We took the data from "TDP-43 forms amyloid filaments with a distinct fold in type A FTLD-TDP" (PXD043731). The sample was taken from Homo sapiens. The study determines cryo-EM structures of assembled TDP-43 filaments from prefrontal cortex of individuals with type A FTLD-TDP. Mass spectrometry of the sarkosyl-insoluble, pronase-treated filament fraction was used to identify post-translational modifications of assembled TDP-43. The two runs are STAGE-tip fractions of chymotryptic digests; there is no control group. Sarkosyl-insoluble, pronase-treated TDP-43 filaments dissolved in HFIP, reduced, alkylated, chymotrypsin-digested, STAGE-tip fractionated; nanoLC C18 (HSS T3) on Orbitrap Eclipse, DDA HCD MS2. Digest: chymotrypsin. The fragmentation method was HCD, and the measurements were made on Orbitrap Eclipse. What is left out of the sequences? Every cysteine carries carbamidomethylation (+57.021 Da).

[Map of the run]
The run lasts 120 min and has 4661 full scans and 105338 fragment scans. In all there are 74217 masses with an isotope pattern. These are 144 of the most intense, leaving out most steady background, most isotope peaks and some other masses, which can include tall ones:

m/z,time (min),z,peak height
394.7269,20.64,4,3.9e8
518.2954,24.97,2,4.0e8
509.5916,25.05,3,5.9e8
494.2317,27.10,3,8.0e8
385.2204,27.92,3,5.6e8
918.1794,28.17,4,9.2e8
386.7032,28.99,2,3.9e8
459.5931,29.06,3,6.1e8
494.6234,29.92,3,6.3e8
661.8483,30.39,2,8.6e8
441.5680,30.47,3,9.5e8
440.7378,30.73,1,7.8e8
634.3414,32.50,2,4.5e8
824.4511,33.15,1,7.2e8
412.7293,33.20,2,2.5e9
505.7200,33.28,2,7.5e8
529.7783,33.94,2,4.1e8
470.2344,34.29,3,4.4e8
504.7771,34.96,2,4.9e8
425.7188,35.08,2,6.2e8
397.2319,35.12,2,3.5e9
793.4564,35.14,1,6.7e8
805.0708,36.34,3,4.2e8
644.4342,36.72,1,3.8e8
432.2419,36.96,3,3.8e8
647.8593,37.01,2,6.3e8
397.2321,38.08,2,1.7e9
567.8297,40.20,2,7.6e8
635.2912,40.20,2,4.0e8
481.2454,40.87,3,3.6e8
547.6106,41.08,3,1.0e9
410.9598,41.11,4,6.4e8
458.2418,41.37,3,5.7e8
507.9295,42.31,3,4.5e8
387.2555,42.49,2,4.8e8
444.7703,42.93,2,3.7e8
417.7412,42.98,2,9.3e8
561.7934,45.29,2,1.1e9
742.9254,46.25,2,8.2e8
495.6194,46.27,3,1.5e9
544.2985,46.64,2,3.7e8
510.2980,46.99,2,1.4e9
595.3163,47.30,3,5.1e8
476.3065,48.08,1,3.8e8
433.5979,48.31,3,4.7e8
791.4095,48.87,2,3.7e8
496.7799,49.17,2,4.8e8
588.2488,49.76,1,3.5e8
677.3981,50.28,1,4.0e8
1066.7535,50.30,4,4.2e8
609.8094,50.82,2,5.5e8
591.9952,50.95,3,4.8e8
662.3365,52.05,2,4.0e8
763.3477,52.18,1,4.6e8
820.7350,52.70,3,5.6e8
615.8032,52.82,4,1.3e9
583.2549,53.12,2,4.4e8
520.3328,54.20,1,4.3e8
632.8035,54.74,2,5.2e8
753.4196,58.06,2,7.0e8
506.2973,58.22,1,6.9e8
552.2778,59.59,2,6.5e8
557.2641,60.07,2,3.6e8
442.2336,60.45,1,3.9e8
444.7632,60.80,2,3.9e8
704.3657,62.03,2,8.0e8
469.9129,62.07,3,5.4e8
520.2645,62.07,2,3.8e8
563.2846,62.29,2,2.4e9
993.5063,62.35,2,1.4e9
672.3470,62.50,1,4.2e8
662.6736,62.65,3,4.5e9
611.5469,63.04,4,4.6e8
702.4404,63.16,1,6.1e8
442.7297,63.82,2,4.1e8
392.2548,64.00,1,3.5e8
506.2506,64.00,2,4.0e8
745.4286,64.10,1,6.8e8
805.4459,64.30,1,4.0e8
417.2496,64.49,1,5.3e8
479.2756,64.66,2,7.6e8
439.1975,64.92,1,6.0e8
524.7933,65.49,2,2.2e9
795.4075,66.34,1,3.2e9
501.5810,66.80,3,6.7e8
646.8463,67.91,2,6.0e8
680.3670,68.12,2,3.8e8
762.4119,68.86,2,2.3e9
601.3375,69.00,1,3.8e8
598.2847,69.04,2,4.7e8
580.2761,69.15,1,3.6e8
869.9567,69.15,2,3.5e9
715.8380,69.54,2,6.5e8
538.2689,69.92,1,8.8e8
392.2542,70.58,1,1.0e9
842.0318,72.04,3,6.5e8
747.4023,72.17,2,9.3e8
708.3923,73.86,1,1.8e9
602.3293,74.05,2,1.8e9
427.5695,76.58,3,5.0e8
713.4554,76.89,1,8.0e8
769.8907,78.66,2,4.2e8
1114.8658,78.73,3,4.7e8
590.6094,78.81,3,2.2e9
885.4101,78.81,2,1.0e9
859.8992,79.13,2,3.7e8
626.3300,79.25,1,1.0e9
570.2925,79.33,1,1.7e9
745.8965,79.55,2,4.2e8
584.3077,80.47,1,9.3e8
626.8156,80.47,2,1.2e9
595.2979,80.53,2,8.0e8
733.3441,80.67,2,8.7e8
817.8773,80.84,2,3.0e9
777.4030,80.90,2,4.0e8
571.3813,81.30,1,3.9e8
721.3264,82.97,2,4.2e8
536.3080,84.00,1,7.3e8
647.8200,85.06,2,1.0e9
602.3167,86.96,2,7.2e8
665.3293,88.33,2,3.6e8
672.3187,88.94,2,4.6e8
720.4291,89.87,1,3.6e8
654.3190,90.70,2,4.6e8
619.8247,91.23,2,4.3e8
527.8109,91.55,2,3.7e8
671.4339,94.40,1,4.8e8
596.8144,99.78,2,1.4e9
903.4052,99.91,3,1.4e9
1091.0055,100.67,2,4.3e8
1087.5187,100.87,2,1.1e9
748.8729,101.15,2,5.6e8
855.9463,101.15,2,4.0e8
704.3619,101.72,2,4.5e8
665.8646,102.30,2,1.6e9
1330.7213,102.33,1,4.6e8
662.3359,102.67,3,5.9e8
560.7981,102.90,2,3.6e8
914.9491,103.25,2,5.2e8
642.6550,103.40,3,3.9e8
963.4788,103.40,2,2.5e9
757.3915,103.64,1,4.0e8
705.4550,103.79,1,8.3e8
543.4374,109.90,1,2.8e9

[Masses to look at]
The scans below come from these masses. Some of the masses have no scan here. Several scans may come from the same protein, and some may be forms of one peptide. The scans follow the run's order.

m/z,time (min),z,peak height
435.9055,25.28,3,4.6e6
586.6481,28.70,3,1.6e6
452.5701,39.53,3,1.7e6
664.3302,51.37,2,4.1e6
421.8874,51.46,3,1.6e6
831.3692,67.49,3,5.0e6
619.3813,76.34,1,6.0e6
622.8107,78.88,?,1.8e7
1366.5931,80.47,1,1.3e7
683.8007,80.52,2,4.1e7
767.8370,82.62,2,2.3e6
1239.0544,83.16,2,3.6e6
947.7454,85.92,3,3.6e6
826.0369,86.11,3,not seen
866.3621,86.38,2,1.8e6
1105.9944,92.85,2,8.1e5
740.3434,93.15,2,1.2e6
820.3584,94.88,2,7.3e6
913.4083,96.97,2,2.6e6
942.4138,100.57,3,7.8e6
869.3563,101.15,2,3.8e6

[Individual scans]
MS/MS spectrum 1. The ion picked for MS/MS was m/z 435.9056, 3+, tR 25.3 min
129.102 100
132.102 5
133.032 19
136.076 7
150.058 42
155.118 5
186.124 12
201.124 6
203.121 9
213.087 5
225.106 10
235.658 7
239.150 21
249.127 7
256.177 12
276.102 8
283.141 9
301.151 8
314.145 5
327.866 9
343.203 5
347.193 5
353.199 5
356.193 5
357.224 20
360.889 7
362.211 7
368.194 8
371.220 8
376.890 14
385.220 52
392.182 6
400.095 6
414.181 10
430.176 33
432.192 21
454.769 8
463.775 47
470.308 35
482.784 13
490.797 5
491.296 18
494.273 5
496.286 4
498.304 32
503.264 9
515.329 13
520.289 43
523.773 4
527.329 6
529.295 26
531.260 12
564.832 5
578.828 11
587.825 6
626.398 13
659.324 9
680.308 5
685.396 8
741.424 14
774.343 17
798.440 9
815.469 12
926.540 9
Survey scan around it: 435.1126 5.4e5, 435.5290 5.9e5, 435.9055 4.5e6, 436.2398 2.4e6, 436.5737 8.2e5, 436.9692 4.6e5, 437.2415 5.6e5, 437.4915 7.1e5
Fragment matches: 150.058 = y1 +M | 249.127 = y2 +V | 680.308 = y6 | 256.177 = b2 +VR | 385.220 = b3 +E | 498.304 = b4 +I | 626.398 = b5 +K | 741.424 = b6 +D | 371.220 = b6²⁺ | 798.440 = b7 +G | 926.540 = b8 +K | 463.775 = b8²⁺ | 529.295 = b9²⁺ +M | 578.828 = b10²⁺ +V | 239.150 = b2-NH3 | 368.194 = b3-NH3 | 362.211 = b6-H2O²⁺ | 454.769 = b8-H2O²⁺ | 520.289 = b9-H2O²⁺ | 357.224 = a3 | 470.308 = a4 | 186.124 = int GK | 301.151 = int KDG | 432.192 = int DGKM | 527.329 = int REIK
Suggested sequence: VREIKDGKMVM
Confidence: very strong, 99%

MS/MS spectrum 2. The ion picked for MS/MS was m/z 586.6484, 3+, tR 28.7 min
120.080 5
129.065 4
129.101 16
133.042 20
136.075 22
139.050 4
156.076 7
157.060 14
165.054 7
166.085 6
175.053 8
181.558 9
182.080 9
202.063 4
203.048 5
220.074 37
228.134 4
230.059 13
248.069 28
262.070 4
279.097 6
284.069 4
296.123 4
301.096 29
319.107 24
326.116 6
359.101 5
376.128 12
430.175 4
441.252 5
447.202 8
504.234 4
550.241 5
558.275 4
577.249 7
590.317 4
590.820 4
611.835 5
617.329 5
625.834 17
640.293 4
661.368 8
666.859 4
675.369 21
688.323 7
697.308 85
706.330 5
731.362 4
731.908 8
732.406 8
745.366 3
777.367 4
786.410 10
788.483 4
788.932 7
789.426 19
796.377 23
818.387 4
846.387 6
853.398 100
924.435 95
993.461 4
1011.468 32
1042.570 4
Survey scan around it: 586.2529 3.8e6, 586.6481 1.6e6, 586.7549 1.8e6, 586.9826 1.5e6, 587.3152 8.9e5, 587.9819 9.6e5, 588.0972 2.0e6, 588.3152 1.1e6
Fragment matches: 182.080 = y1 +Y | 296.123 = y2 +N | 786.410 = b7 | 1042.570 = b9 +KQ | 590.317 = b10²⁺ +H | 625.834 = b11²⁺ +A | 675.369 = b12²⁺ +V | 731.908 = b13²⁺ +I | 788.932 = b14²⁺ +N | 279.097 = y2-NH3 | 617.329 = b11-NH3²⁺ | 666.859 = b12-NH3²⁺ | 136.075 = Y immonium | 590.820 = b10²⁺ isotope | 732.406 = b13²⁺ isotope
Suggested sequence: LQSRSVDKQHAVINY
Confidence: strong, 90%

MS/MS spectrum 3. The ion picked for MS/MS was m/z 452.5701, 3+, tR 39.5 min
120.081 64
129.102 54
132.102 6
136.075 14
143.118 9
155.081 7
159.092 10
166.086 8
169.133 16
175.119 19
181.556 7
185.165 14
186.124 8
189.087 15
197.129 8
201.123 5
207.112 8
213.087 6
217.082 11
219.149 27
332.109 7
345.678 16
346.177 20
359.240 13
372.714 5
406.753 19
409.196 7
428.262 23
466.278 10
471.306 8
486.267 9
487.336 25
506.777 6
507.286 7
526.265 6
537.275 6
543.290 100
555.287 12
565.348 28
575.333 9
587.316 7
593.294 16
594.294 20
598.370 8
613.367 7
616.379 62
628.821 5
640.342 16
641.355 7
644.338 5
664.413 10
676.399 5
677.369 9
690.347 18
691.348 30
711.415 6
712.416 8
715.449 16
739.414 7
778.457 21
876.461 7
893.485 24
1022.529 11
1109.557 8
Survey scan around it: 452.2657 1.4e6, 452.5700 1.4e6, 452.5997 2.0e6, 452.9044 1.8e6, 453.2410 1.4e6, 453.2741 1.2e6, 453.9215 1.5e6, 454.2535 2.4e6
Fragment matches: 466.278 = y3 +RKY | 565.348 = y4 +V | 664.413 = y5 +V | 778.457 = y6 +N | 893.485 = y7 +D | 1022.529 = y8 +E | 1109.557 = y9 +S | 555.287 = y9²⁺ | 628.821 = y10²⁺ +F | 876.461 = y7-NH3 | 219.149 = a2 | 332.109 = int SED | 120.081 = F immonium | 136.075 = Y immonium
Suggested sequence: VFSEDNVVRKY
Confidence: very strong, 99%

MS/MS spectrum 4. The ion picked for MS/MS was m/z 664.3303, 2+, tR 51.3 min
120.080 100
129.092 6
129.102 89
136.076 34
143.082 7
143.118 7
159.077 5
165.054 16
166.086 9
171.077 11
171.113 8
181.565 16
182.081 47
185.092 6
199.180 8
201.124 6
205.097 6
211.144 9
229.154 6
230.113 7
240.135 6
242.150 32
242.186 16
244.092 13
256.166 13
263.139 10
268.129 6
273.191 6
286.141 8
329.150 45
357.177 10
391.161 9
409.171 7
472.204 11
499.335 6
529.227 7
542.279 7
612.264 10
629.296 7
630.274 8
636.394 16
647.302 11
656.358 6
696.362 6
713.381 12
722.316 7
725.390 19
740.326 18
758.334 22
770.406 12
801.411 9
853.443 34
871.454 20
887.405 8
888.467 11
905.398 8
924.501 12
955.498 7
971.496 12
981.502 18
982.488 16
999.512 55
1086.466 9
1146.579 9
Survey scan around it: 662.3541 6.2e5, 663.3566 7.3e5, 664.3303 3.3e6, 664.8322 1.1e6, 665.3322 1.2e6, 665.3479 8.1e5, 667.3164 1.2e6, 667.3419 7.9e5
Fragment matches: 182.081 = y1 +Y | 329.150 = y2 +F | 1086.466 = y10 | 242.186 = b2 +KL | 713.381 = b7 | 770.406 = b8 +G | 871.454 = b9 +T | 999.512 = b10 +Q | 1146.579 = b11 +F | 696.362 = b7-NH3 | 853.443 = b9-H2O | 981.502 = b10-H2O | 982.488 = b10-NH3 | 159.077 = int TG | 185.092 = int PS | 211.144 = int LP | 230.113 = int TQ | 244.092 = int GEG | 268.129 = int PST-H2O | 286.141 = int PST | 472.204 = int PSTGE | 529.227 = int PSTGEG | 120.080 = F immonium | 136.076 = Y immonium
Suggested sequence: KLPSTGEGTQFY
Confidence: very strong, 99%

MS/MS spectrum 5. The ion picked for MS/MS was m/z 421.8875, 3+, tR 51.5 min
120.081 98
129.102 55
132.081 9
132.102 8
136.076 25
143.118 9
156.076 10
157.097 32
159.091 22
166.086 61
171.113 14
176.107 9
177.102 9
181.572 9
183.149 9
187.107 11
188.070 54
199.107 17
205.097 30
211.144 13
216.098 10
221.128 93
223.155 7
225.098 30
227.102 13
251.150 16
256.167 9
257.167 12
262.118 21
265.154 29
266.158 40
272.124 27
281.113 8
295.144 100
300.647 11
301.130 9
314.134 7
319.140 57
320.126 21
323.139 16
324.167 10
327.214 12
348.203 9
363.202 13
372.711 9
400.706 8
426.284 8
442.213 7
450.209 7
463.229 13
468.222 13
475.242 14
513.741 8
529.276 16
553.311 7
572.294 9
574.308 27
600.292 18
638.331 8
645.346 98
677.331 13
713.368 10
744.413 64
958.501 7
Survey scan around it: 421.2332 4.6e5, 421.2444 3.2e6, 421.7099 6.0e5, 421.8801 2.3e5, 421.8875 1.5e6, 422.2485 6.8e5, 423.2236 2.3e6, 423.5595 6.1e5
Fragment matches: 319.140 = y2 +HY | 475.242 = y3 +R | 574.308 = y4 +V | 645.346 = y5 +A | 744.413 = y6 +V | 372.711 = y6²⁺ | 958.501 = y8 +DV | 301.130 = y2-H2O | 221.128 = a2 | 272.124 = int GDV | 320.126 = int FGD | 327.214 = int AVR | 426.284 = int VAVR | 120.081 = F immonium | 136.076 = Y immonium
Suggested sequence: TFGDVVAVRHY
Confidence: very strong, 99%

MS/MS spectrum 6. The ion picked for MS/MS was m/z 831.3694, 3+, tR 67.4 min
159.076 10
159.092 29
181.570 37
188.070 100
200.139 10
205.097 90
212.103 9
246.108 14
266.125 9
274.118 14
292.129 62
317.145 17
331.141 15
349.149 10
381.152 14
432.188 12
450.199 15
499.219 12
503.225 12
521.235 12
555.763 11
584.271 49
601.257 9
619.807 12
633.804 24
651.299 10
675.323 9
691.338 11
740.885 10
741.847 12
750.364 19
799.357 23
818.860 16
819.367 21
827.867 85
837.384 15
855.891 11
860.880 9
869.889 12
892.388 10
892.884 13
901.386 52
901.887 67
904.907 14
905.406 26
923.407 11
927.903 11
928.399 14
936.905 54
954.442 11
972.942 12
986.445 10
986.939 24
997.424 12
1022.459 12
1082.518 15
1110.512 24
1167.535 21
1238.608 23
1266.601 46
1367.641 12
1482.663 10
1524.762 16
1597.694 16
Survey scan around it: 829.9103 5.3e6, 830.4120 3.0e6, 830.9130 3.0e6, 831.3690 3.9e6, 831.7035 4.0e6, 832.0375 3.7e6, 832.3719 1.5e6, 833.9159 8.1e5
Fragment matches: 205.097 = y1 +W | 292.129 = y2 +S | 349.149 = y3 +G | 450.199 = y4 +T | 521.235 = y5 +A | 691.338 = y7 +AV | 266.125 = b3 +AGH | 381.152 = b4 +D | 651.299 = b6 +NR | 750.364 = b7 +V | 837.384 = b8 +S | 997.424 = b9 +C | 499.219 = b9²⁺ | 1110.512 = b10 +L | 555.763 = b10²⁺ | 1167.535 = b11 +G | 584.271 = b11²⁺ | 1266.601 = b12 +V | 633.804 = b12²⁺ | 1367.641 = b13 +T | 1482.663 = b14 +D | 741.847 = b14²⁺ | 1597.694 = b15 +D | 799.357 = b15²⁺ | 827.867 = b16²⁺ +G | 901.386 = b17²⁺ +M(ox) | 936.905 = b18²⁺ +A | 986.445 = b19²⁺ +V | 274.118 = y2-H2O | 331.141 = y3-H2O | 432.188 = y4-H2O | 503.225 = y5-H2O | 317.145 = b6-H2O²⁺ | 675.323 = b13-H2O²⁺ | 818.860 = b16-H2O²⁺ | 892.388 = b17-H2O²⁺ | 927.903 = b18-H2O²⁺ | 928.399 = b18-NH3²⁺ | 1082.518 = a10 | 1238.608 = a12 | 159.076 = int TG | 246.108 = int TGS | 159.092 = W immonium | 819.367 = b16-H2O²⁺ isotope | 892.884 = b17-H2O²⁺ isotope | 901.887 = b17²⁺ isotope
Suggested sequence: AGHDNRVSCLGVTDDGM(ox)AVATGSW
Confidence: very strong, 99%

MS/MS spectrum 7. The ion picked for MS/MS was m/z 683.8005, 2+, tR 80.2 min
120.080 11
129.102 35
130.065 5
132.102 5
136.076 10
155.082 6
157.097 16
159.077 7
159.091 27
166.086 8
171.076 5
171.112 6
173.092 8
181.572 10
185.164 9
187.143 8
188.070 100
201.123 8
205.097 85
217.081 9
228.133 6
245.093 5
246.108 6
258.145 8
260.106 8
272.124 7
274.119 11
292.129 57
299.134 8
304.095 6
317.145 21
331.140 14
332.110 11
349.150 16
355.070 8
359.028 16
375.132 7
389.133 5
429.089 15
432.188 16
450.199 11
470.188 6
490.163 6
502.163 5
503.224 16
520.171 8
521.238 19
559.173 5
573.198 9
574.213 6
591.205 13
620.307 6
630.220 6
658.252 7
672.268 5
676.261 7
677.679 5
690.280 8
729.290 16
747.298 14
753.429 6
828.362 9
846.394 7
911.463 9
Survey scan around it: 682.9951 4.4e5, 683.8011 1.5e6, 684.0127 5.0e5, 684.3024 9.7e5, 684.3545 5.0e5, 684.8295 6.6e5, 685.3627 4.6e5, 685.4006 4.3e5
Relative to scan 6, the neutral mass is about 1125.50 Da lighter. Shared peaks include scan 6's y1, y2, y3, y4 and y5.
Fragment matches: 205.097 = y1 +W | 292.129 = y2 +S | 349.150 = y3 +G | 450.199 = y4 +T | 521.238 = y5 +A | 620.307 = y6 +V | 157.097 = b2 +GV | 258.145 = b3 +T | 676.261 = b7 | 747.298 = b8 +A | 274.119 = y2-H2O | 331.140 = y3-H2O | 432.188 = y4-H2O | 503.224 = y5-H2O | 470.188 = b5-H2O | 658.252 = b7-H2O | 729.290 = b8-H2O | 828.362 = b9-H2O | 129.102 = a2 | 155.082 = int AT-H2O | 159.077 = int TG | 171.112 = int AV | 173.092 = int AT | 201.123 = int VT | 217.081 = int TD | 246.108 = int TGS | 260.106 = int GMA | 304.095 = int DGM | 317.145 = int ATGS | 332.110 = int TDD | 375.132 = int DGMA | 389.133 = int TDDG | 159.091 = W immonium
Suggested sequence: GVTDDGMAVATGSW
Confidence: very strong, 99%

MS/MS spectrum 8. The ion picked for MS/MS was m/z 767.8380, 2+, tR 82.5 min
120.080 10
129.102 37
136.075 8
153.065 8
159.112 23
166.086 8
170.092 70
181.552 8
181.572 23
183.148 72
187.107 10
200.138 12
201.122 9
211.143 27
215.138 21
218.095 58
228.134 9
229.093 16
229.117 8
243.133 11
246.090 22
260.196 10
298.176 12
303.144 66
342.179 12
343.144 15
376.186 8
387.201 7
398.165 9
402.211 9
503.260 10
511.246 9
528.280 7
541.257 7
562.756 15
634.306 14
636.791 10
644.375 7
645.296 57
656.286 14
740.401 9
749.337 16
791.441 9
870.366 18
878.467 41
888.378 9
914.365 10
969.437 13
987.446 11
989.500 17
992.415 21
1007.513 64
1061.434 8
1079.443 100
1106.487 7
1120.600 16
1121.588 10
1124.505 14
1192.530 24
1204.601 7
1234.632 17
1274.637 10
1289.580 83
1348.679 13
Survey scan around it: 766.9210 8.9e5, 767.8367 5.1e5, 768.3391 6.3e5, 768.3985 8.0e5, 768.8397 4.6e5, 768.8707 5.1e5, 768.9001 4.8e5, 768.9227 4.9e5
Fragment matches: 166.086 = y1 +F | 303.144 = y2 +H | 402.211 = y3 +V | 503.260 = y4 +T | 634.306 = y5 +M | 749.337 = y6 +D | 992.415 = y8 +NE | 1079.443 = y9 +S | 1192.530 = y10 +I | 1289.580 = y11 +P | 645.296 = y11²⁺ | 246.090 = b2 +NM | 343.144 = b3 +P | 1061.434 = y9-H2O | 218.095 = a2 | 183.148 = int PI-CO | 201.122 = int IS | 211.143 = int PI | 298.176 = int PIS | 541.257 = int PISNE | 656.286 = int PISNED | 120.080 = F immonium
Suggested sequence: NMPISNEDMTVHF
Confidence: very strong, 99%

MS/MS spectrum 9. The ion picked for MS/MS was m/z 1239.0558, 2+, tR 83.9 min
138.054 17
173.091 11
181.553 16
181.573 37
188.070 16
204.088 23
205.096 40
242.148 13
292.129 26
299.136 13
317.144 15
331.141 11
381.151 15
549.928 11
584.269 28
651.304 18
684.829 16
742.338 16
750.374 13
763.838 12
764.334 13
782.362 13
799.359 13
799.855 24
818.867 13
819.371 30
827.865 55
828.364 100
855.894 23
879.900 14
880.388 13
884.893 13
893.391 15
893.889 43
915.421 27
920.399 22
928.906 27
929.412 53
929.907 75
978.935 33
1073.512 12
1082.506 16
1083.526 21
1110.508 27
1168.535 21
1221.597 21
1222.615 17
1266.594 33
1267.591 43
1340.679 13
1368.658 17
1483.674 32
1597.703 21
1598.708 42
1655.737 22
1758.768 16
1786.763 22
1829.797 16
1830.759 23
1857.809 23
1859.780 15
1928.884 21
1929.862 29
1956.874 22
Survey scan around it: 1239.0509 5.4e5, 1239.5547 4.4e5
Fragment matches: 205.096 = y1 +W | 292.129 = y2 +S | 381.151 = b4 | 651.304 = b6 +NR | 750.374 = b7 +V | 1110.508 = b10 +SCL | 1266.594 = b12 +GV | 1597.703 = b15 +TDD | 799.359 = b15²⁺ | 827.865 = b16²⁺ +G | 893.391 = b17²⁺ +M | 928.906 = b18²⁺ +A | 331.141 = y3-H2O | 819.371 = b8-H2O | 818.867 = b16-H2O²⁺ | 920.399 = b18-NH3²⁺ | 242.148 = int AVA | 317.144 = int ATGS | 799.855 = b15²⁺ isotope | 828.364 = b16²⁺ isotope | 893.889 = b17²⁺ isotope | 929.412 = b18²⁺ isotope | 929.907 = b18²⁺ 2nd isotope | 1267.591 = b12 isotope | 1598.708 = b15 isotope
Suggested sequence: AGHDNRVSCLGVTDDGMAVATGSW as its M+1 isotope
Confidence: strong, 90%

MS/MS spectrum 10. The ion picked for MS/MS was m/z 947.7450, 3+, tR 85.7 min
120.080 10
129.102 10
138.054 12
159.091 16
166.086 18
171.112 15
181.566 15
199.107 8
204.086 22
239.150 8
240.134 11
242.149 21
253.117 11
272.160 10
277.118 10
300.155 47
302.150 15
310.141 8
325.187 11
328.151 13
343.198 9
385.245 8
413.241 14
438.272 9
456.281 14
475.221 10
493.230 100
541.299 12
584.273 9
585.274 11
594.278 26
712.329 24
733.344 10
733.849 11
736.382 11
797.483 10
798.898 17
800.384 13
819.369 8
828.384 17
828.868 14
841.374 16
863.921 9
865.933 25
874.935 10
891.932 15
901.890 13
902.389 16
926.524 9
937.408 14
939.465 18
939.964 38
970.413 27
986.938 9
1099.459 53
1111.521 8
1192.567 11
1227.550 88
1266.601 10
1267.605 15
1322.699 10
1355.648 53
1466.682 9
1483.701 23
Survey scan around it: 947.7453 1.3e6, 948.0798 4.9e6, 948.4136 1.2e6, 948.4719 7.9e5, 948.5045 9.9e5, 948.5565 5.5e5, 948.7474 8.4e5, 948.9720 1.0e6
Fragment matches: 166.086 = y1 +F | 253.117 = y2 +S | 584.273 = b11²⁺ | 1266.601 = b12 +V | 733.344 = b7-NH3 | 819.369 = b8-H2O | 120.080 = F immonium | 159.091 = W immonium | 1267.605 = b12 isotope
Suggested sequence: AGHDNRVSCLGVTDDGM(ox)AVATGSWDSF
Confidence: weak, 60%

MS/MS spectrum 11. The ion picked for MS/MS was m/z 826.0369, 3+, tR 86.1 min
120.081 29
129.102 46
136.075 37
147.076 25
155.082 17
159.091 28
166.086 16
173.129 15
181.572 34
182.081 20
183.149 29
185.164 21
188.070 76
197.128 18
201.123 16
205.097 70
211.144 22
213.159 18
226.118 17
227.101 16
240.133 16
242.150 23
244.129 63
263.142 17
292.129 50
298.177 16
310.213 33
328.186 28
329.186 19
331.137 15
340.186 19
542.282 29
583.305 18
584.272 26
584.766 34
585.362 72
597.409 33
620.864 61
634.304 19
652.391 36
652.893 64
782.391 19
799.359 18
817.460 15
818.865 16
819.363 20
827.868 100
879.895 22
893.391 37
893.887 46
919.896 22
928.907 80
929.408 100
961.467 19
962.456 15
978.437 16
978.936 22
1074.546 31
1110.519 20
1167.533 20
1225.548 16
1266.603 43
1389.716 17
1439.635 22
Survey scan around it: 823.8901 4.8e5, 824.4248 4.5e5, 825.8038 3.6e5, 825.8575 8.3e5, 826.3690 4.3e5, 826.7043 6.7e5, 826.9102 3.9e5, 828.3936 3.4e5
Compared with scan 6, this peptide measures about 16.00 Da lighter. The peaks in common include scan 6's b10, b11, b11²⁺, b12, b15²⁺, b16²⁺, y1 and y2. Moved by the same mass, divided by the ion's charge: scan 6's b17²⁺ to 893.391, b18²⁺ to 928.907, b19²⁺ to 978.437.
Fragment matches: 205.097 = y1 +W | 292.129 = y2 +S | 1110.519 = b10 | 1167.533 = b11 +G | 584.272 = b11²⁺ | 1266.603 = b12 +V | 799.359 = b15²⁺ +TDD | 827.868 = b16²⁺ +G | 893.391 = b17²⁺ +M | 928.907 = b18²⁺ +A | 978.437 = b19²⁺ +V | 331.137 = y3-H2O | 818.865 = b16-H2O²⁺ | 819.363 = b16-NH3²⁺ | 919.896 = b18-H2O²⁺ | 242.150 = int AVA | 329.186 = int VATG | 159.091 = W immonium | 893.887 = b17²⁺ isotope | 929.408 = b18²⁺ isotope | 978.936 = b19²⁺ isotope
Suggested sequence: AGHDNRVSCLGVTDDGMAVATGSW
Confidence: strong, 90%

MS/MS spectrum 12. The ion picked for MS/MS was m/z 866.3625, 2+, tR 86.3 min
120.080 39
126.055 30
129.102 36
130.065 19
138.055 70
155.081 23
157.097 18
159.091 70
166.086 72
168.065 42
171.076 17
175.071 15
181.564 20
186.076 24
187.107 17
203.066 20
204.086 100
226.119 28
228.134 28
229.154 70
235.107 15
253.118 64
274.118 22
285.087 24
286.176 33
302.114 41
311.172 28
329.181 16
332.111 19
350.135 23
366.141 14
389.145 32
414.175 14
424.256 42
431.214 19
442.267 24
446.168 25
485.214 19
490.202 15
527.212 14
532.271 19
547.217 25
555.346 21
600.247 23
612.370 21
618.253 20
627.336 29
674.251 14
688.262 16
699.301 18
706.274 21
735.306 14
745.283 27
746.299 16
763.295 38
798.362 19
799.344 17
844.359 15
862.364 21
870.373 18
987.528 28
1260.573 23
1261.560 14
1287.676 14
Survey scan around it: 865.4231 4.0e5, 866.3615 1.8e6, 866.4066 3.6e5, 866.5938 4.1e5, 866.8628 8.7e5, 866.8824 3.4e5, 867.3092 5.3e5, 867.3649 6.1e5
Fragment matches: 166.086 = y1 +F | 253.118 = y2 +S | 870.373 = y8 | 157.097 = b2 +GV | 763.295 = b8 | 862.364 = b9 +V | 235.107 = y2-H2O | 350.135 = y3-H2O | 527.212 = b6-H2O | 674.251 = b7-H2O | 745.283 = b8-H2O | 798.362 = b9-CH4SO | 844.359 = b9-H2O | 129.102 = a2 | 329.181 = int VATG | 332.111 = int TDD | 389.145 = int SWD | 446.168 = int GSWD | 120.080 = F immonium | 159.091 = W immonium
Suggested sequence: GVTDDGM(ox)AVATGSWDSF
Confidence: strong, 90%

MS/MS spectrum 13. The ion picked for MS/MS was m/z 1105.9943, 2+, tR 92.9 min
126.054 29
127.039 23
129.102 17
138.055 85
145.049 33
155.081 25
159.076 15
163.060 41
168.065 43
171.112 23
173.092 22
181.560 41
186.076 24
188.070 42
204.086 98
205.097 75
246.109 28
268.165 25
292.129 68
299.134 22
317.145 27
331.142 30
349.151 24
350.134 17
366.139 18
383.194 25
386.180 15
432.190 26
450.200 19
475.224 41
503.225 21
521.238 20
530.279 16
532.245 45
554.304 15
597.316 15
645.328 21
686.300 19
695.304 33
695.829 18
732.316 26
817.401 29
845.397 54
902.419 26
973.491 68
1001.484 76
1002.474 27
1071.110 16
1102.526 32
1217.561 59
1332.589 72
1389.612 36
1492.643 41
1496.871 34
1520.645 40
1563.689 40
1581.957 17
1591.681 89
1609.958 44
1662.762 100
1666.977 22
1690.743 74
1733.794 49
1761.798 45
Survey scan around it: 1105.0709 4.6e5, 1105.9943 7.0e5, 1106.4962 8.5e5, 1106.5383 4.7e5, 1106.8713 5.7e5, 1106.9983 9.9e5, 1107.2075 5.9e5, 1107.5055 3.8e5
Relative to scan 11, this peptide measures about 265.11 Da lighter. Recurring here: that scan's y1 and y2. Moved by the same mass, divided by the ion's charge: that scan's b10 to 845.397 (b7 here), b11 to 902.419 (b8 here), b12 to 1001.484 (b9 here), b16²⁺ to 695.304 (b13²⁺ here).
Fragment matches: 205.097 = y1 +W | 292.129 = y2 +S | 349.151 = y3 +G | 450.200 = y4 +T | 521.238 = y5 +A | 386.180 = b3 +DNR | 732.316 = b6 +VSC | 845.397 = b7 +L | 902.419 = b8 +G | 1001.484 = b9 +V | 1102.526 = b10 +T | 1217.561 = b11 +D | 1332.589 = b12 +D | 1389.612 = b13 +G | 695.304 = b13²⁺ | 1520.645 = b14 +M | 1591.681 = b15 +A | 1690.743 = b16 +V | 1761.798 = b17 +A | 331.142 = y3-H2O | 432.190 = y4-H2O | 503.225 = y5-H2O | 686.300 = b13-H2O²⁺ | 817.401 = a7 | 973.491 = a9 | 1563.689 = a15 | 1662.762 = a16 | 1733.794 = a17 | 155.081 = int AT-H2O | 159.076 = int TG | 171.112 = int LG | 173.092 = int AT | 246.109 = int TGS | 317.145 = int ATGS
Suggested sequence: DNRVSCLGVTDDGMAVATGSW
Confidence: very strong, 99%

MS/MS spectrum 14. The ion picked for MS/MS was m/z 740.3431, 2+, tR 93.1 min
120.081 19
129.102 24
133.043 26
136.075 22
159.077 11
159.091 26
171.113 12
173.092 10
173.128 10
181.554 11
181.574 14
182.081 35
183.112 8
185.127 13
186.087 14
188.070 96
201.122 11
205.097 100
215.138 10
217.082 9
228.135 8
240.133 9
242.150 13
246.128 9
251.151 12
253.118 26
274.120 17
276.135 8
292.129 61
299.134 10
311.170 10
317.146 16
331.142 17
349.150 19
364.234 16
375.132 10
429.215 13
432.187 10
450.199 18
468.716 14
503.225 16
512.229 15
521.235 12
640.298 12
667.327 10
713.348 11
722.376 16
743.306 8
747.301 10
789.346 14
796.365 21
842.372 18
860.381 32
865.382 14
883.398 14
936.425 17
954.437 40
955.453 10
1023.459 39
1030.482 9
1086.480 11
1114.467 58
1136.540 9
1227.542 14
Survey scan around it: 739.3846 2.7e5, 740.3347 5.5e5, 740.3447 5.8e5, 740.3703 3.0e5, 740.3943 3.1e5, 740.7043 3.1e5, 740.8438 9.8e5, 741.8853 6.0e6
Relative to scan 7, this peptide measures about 113.09 Da heavier. The peaks in common include that scan's y1, y2, y3, y4 and y5. Shifted by that mass: that scan's b7 to 789.346 (b8 here), b8 to 860.381 (b9 here).
Fragment matches: 205.097 = y1 +W | 292.129 = y2 +S | 349.150 = y3 +G | 450.199 = y4 +T | 521.235 = y5 +A | 171.113 = b2 +LG | 789.346 = b8 | 860.381 = b9 +A | 1030.482 = b11 +VA | 274.120 = y2-H2O | 331.142 = y3-H2O | 432.187 = y4-H2O | 503.225 = y5-H2O | 640.298 = b7-H2O | 842.372 = b9-H2O | 242.150 = int AVA | 317.146 = int ATGS | 375.132 = int DGMA | 159.091 = W immonium
Suggested sequence: LGVTDDGMAVATGSW
Confidence: very strong, 99%

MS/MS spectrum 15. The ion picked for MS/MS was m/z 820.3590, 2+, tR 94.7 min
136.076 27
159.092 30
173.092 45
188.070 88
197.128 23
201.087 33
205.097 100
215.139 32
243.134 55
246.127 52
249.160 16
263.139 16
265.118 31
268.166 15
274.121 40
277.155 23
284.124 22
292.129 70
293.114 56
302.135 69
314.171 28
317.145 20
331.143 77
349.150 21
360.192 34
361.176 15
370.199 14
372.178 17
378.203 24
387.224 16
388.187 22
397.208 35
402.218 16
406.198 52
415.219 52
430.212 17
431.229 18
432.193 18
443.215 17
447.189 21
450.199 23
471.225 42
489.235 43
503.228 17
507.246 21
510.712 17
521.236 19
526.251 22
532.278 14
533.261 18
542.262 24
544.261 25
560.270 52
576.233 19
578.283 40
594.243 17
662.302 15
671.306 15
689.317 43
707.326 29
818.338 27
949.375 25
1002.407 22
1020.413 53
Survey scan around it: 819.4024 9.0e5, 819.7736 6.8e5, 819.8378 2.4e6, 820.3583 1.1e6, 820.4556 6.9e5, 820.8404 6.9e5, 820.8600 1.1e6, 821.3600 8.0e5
Relative to scan 14, this peptide measures about 160.03 Da heavier. The peaks in common include that scan's y1, y2, y3, y4 and y5. Moved by the same mass: scan 14's b2 to 331.143 (b3 here), b8 to 949.375 (b9 here), b9 to 1020.413 (b10 here).
Fragment matches: 205.097 = y1 +W | 292.129 = y2 +S | 349.150 = y3 +G | 450.199 = y4 +T | 521.236 = y5 +A | 274.121 = b2 +CL | 331.143 = b3 +G | 430.212 = b4 +V | 818.338 = b8 | 949.375 = b9 +M | 1020.413 = b10 +A | 503.228 = y5-H2O | 1002.407 = b10-H2O | 246.127 = a2 | 402.218 = a4 | 317.145 = int ATGS | 159.092 = W immonium
Suggested sequence: CLGVTDDGMAVATGSW
Confidence: very strong, 99%

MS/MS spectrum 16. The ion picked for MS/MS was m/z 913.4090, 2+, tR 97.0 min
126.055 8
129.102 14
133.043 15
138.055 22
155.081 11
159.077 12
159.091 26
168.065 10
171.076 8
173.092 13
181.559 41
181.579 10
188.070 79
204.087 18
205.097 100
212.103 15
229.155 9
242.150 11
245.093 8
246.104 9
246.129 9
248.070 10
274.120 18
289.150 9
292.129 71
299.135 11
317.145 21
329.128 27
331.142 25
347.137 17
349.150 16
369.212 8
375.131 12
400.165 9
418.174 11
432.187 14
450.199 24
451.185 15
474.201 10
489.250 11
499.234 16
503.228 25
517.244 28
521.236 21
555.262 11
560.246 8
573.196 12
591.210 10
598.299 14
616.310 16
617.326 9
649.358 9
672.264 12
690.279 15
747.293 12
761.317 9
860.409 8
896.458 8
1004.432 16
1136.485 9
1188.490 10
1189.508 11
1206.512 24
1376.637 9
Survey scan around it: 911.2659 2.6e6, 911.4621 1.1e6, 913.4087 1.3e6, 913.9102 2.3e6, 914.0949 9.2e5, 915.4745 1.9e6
Compared with scan 15, this peptide measures about 186.10 Da heavier. Recurring here: that scan's y1, y2, y3, y4 and y5. Shifted by that mass: scan 15's b3 to 517.244 (b5 here), b4 to 616.310 (b6 here), b8 to 1004.432 (b10 here), b10 to 1206.512 (b12 here).
Fragment matches: 205.097 = y1 +W | 292.129 = y2 +S | 349.150 = y3 +G | 450.199 = y4 +T | 521.236 = y5 +A | 347.137 = b3 +VSC | 517.244 = b5 +LG | 616.310 = b6 +V | 1004.432 = b10 | 1206.512 = b12 +MA | 274.120 = y2-H2O | 331.142 = y3-H2O | 432.187 = y4-H2O | 503.228 = y5-H2O | 329.128 = b3-H2O | 499.234 = b5-H2O | 598.299 = b6-H2O | 1188.490 = b12-H2O | 489.250 = a5 | 155.081 = int AT-H2O | 159.077 = int TG | 173.092 = int AT | 242.150 = int AVA | 248.070 = int SC | 317.145 = int ATGS | 375.131 = int DGMA | 418.174 = int SCLG | 133.043 = C(cam) immonium | 159.091 = W immonium
Suggested sequence: VSCLGVTDDGMAVATGSW
Confidence: very strong, 99%

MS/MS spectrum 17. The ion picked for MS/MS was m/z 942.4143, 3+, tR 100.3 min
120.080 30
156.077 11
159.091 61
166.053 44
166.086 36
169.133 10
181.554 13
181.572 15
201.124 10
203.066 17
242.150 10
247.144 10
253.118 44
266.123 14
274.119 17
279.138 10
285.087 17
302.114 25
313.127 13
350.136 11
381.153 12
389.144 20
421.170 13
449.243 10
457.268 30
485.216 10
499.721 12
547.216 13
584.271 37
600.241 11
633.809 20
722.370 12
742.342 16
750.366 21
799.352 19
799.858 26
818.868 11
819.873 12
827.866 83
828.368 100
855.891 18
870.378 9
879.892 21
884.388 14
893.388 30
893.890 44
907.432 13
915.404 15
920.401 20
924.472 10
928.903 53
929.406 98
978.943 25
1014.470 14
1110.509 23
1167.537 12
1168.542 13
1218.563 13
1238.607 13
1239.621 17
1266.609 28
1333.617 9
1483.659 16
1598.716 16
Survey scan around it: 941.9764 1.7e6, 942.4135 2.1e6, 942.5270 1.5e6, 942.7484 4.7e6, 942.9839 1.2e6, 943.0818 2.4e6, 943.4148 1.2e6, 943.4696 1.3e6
Compared with scan 11, the neutral mass is about 349.13 Da heavier. Recurring here: that scan's b10, b11, b11²⁺, b12, b15²⁺, b16²⁺, b17²⁺ and b18²⁺.
Fragment matches: 166.086 = y1 +F | 253.118 = y2 +S | 870.378 = y8 | 266.123 = b3 +AGH | 381.153 = b4 +D | 750.366 = b7 +NRV | 1110.509 = b10 +SCL | 1167.537 = b11 +G | 584.271 = b11²⁺ | 1266.609 = b12 +V | 633.809 = b12²⁺ | 799.352 = b15²⁺ +TDD | 827.866 = b16²⁺ +G | 893.388 = b17²⁺ +M | 928.903 = b18²⁺ +A | 350.136 = y3-H2O | 818.868 = b16-H2O²⁺ | 884.388 = b17-H2O²⁺ | 920.401 = b18-NH3²⁺ | 722.370 = a7 | 1238.607 = a12 | 201.124 = int VT | 203.066 = int DS | 242.150 = int AVA | 274.119 = int SW | 302.114 = int WD | 389.144 = int SWD | 120.080 = F immonium | 159.091 = W immonium | 799.858 = b15²⁺ isotope | 828.368 = b16²⁺ isotope | 893.890 = b17²⁺ isotope | 929.406 = b18²⁺ isotope | 1168.542 = b11 isotope | 1239.621 = a12 isotope
Suggested sequence: AGHDNRVSCLGVTDDGMAVATGSWDSF
Confidence: very strong, 99%

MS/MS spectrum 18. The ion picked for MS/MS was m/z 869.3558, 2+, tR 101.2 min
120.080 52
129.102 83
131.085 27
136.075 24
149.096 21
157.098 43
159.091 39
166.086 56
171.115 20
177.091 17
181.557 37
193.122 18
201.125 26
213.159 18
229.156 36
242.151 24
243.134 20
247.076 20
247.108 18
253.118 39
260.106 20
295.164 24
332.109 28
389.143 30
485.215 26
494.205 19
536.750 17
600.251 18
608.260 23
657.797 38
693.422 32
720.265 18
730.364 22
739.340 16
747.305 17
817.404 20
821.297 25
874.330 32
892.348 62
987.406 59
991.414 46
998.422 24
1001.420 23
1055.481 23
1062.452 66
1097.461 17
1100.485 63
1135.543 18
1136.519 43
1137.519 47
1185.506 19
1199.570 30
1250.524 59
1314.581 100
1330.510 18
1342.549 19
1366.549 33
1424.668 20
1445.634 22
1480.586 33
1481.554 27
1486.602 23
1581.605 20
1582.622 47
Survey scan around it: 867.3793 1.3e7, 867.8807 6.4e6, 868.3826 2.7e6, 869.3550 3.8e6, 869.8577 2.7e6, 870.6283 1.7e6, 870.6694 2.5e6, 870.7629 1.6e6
Against scan 12, this peptide measures about 5.99 Da heavier. Recurring here: that scan's b2, y1 and y2.
Fragment matches: 166.086 = y1 +F | 253.118 = y2 +S | 720.265 = y6 | 821.297 = y7 +T | 892.348 = y8 +A | 991.414 = y9 +V | 1062.452 = y10 +A | 1250.524 = y12 +GM | 1480.586 = y14 +DD | 1581.605 = y15 +T | 157.098 = b2 +GV | 747.305 = b8 | 874.330 = y8-H2O | 129.102 = a2 | 242.151 = int AVA | 260.106 = int GMA | 332.109 = int TDD | 120.080 = F immonium | 159.091 = W immonium
Suggested sequence: GVTDDGMAVATGSWDSF with a sodium ion in place of a proton (+21.982 Da) (unlocalised)
Confidence: strong, 90%

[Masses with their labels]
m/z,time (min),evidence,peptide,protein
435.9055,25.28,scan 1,VREIKDGKMVM,FABP7
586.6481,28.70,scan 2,LQSRSVDKQHAVINY,CEP170B (or a close relative)
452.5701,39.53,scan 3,VFSEDNVVRKY,CACNA1B
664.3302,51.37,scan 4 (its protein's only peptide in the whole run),KLPSTGEGTQFY,HMOX2 (rests on one peptide)
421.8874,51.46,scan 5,TFGDVVAVRHY,FABP7
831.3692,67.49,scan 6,AGHDNRVSCLGVTDDGM(ox)AVATGSW,GNB2 (or a close relative)
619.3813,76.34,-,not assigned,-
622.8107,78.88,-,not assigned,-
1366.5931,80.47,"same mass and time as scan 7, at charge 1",GVTDDGMAVATGSW,GNB2 (or a close relative)
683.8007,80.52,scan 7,GVTDDGMAVATGSW,GNB2 (or a close relative)
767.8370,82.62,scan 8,NMPISNEDMTVHF,CACNA1B
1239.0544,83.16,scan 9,AGHDNRVSCLGVTDDGMAVATGSW as its M+1 isotope,GNB2 (or a close relative)
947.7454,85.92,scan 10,AGHDNRVSCLGVTDDGM(ox)AVATGSWDSF (uncertain),"GNB2 (or a close relative), if the peptide is right"
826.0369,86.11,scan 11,AGHDNRVSCLGVTDDGMAVATGSW,GNB2 (or a close relative)
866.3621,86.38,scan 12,GVTDDGM(ox)AVATGSWDSF,GNB2 (or a close relative)
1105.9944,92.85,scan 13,DNRVSCLGVTDDGMAVATGSW,GNB2 (or a close relative)
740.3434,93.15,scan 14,LGVTDDGMAVATGSW,GNB2 (or a close relative)
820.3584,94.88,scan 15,CLGVTDDGMAVATGSW,GNB2 (or a close relative)
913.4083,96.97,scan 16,VSCLGVTDDGMAVATGSW,GNB2 (or a close relative)
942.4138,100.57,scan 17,AGHDNRVSCLGVTDDGMAVATGSWDSF,GNB2 (or a close relative)
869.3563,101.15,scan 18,GVTDDGMAVATGSWDSF with a sodium ion in place of a proton (+21.982 Da) (unlocalised),GNB2 (or a close relative)

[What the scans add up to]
- Scans 1 and 5: 2 peptides of Fatty acid-binding protein, brain (FABP7, O15540). These scans cover residues 106-116 and 119-129 of its 132 residues.
- Scans 3 and 8: 2 peptides of Voltage-dependent N-type calcium channel subunit alpha-1B (CACNA1B, Q00975). These scans cover residues 77-87 and 1779-1791 of its 2339 residues.
- Scans 6, 7, 9, 11, 12, 13, 14, 15, 16, 17 and 18: 8 peptides of Guanine nucleotide-binding protein G(I)/G(S)/G(T) subunit beta-2 (GNB2, P62879). These scans cover residues 309-335 of its 340 residues. Each could also come from a close relative. Scan 10 may belong here too.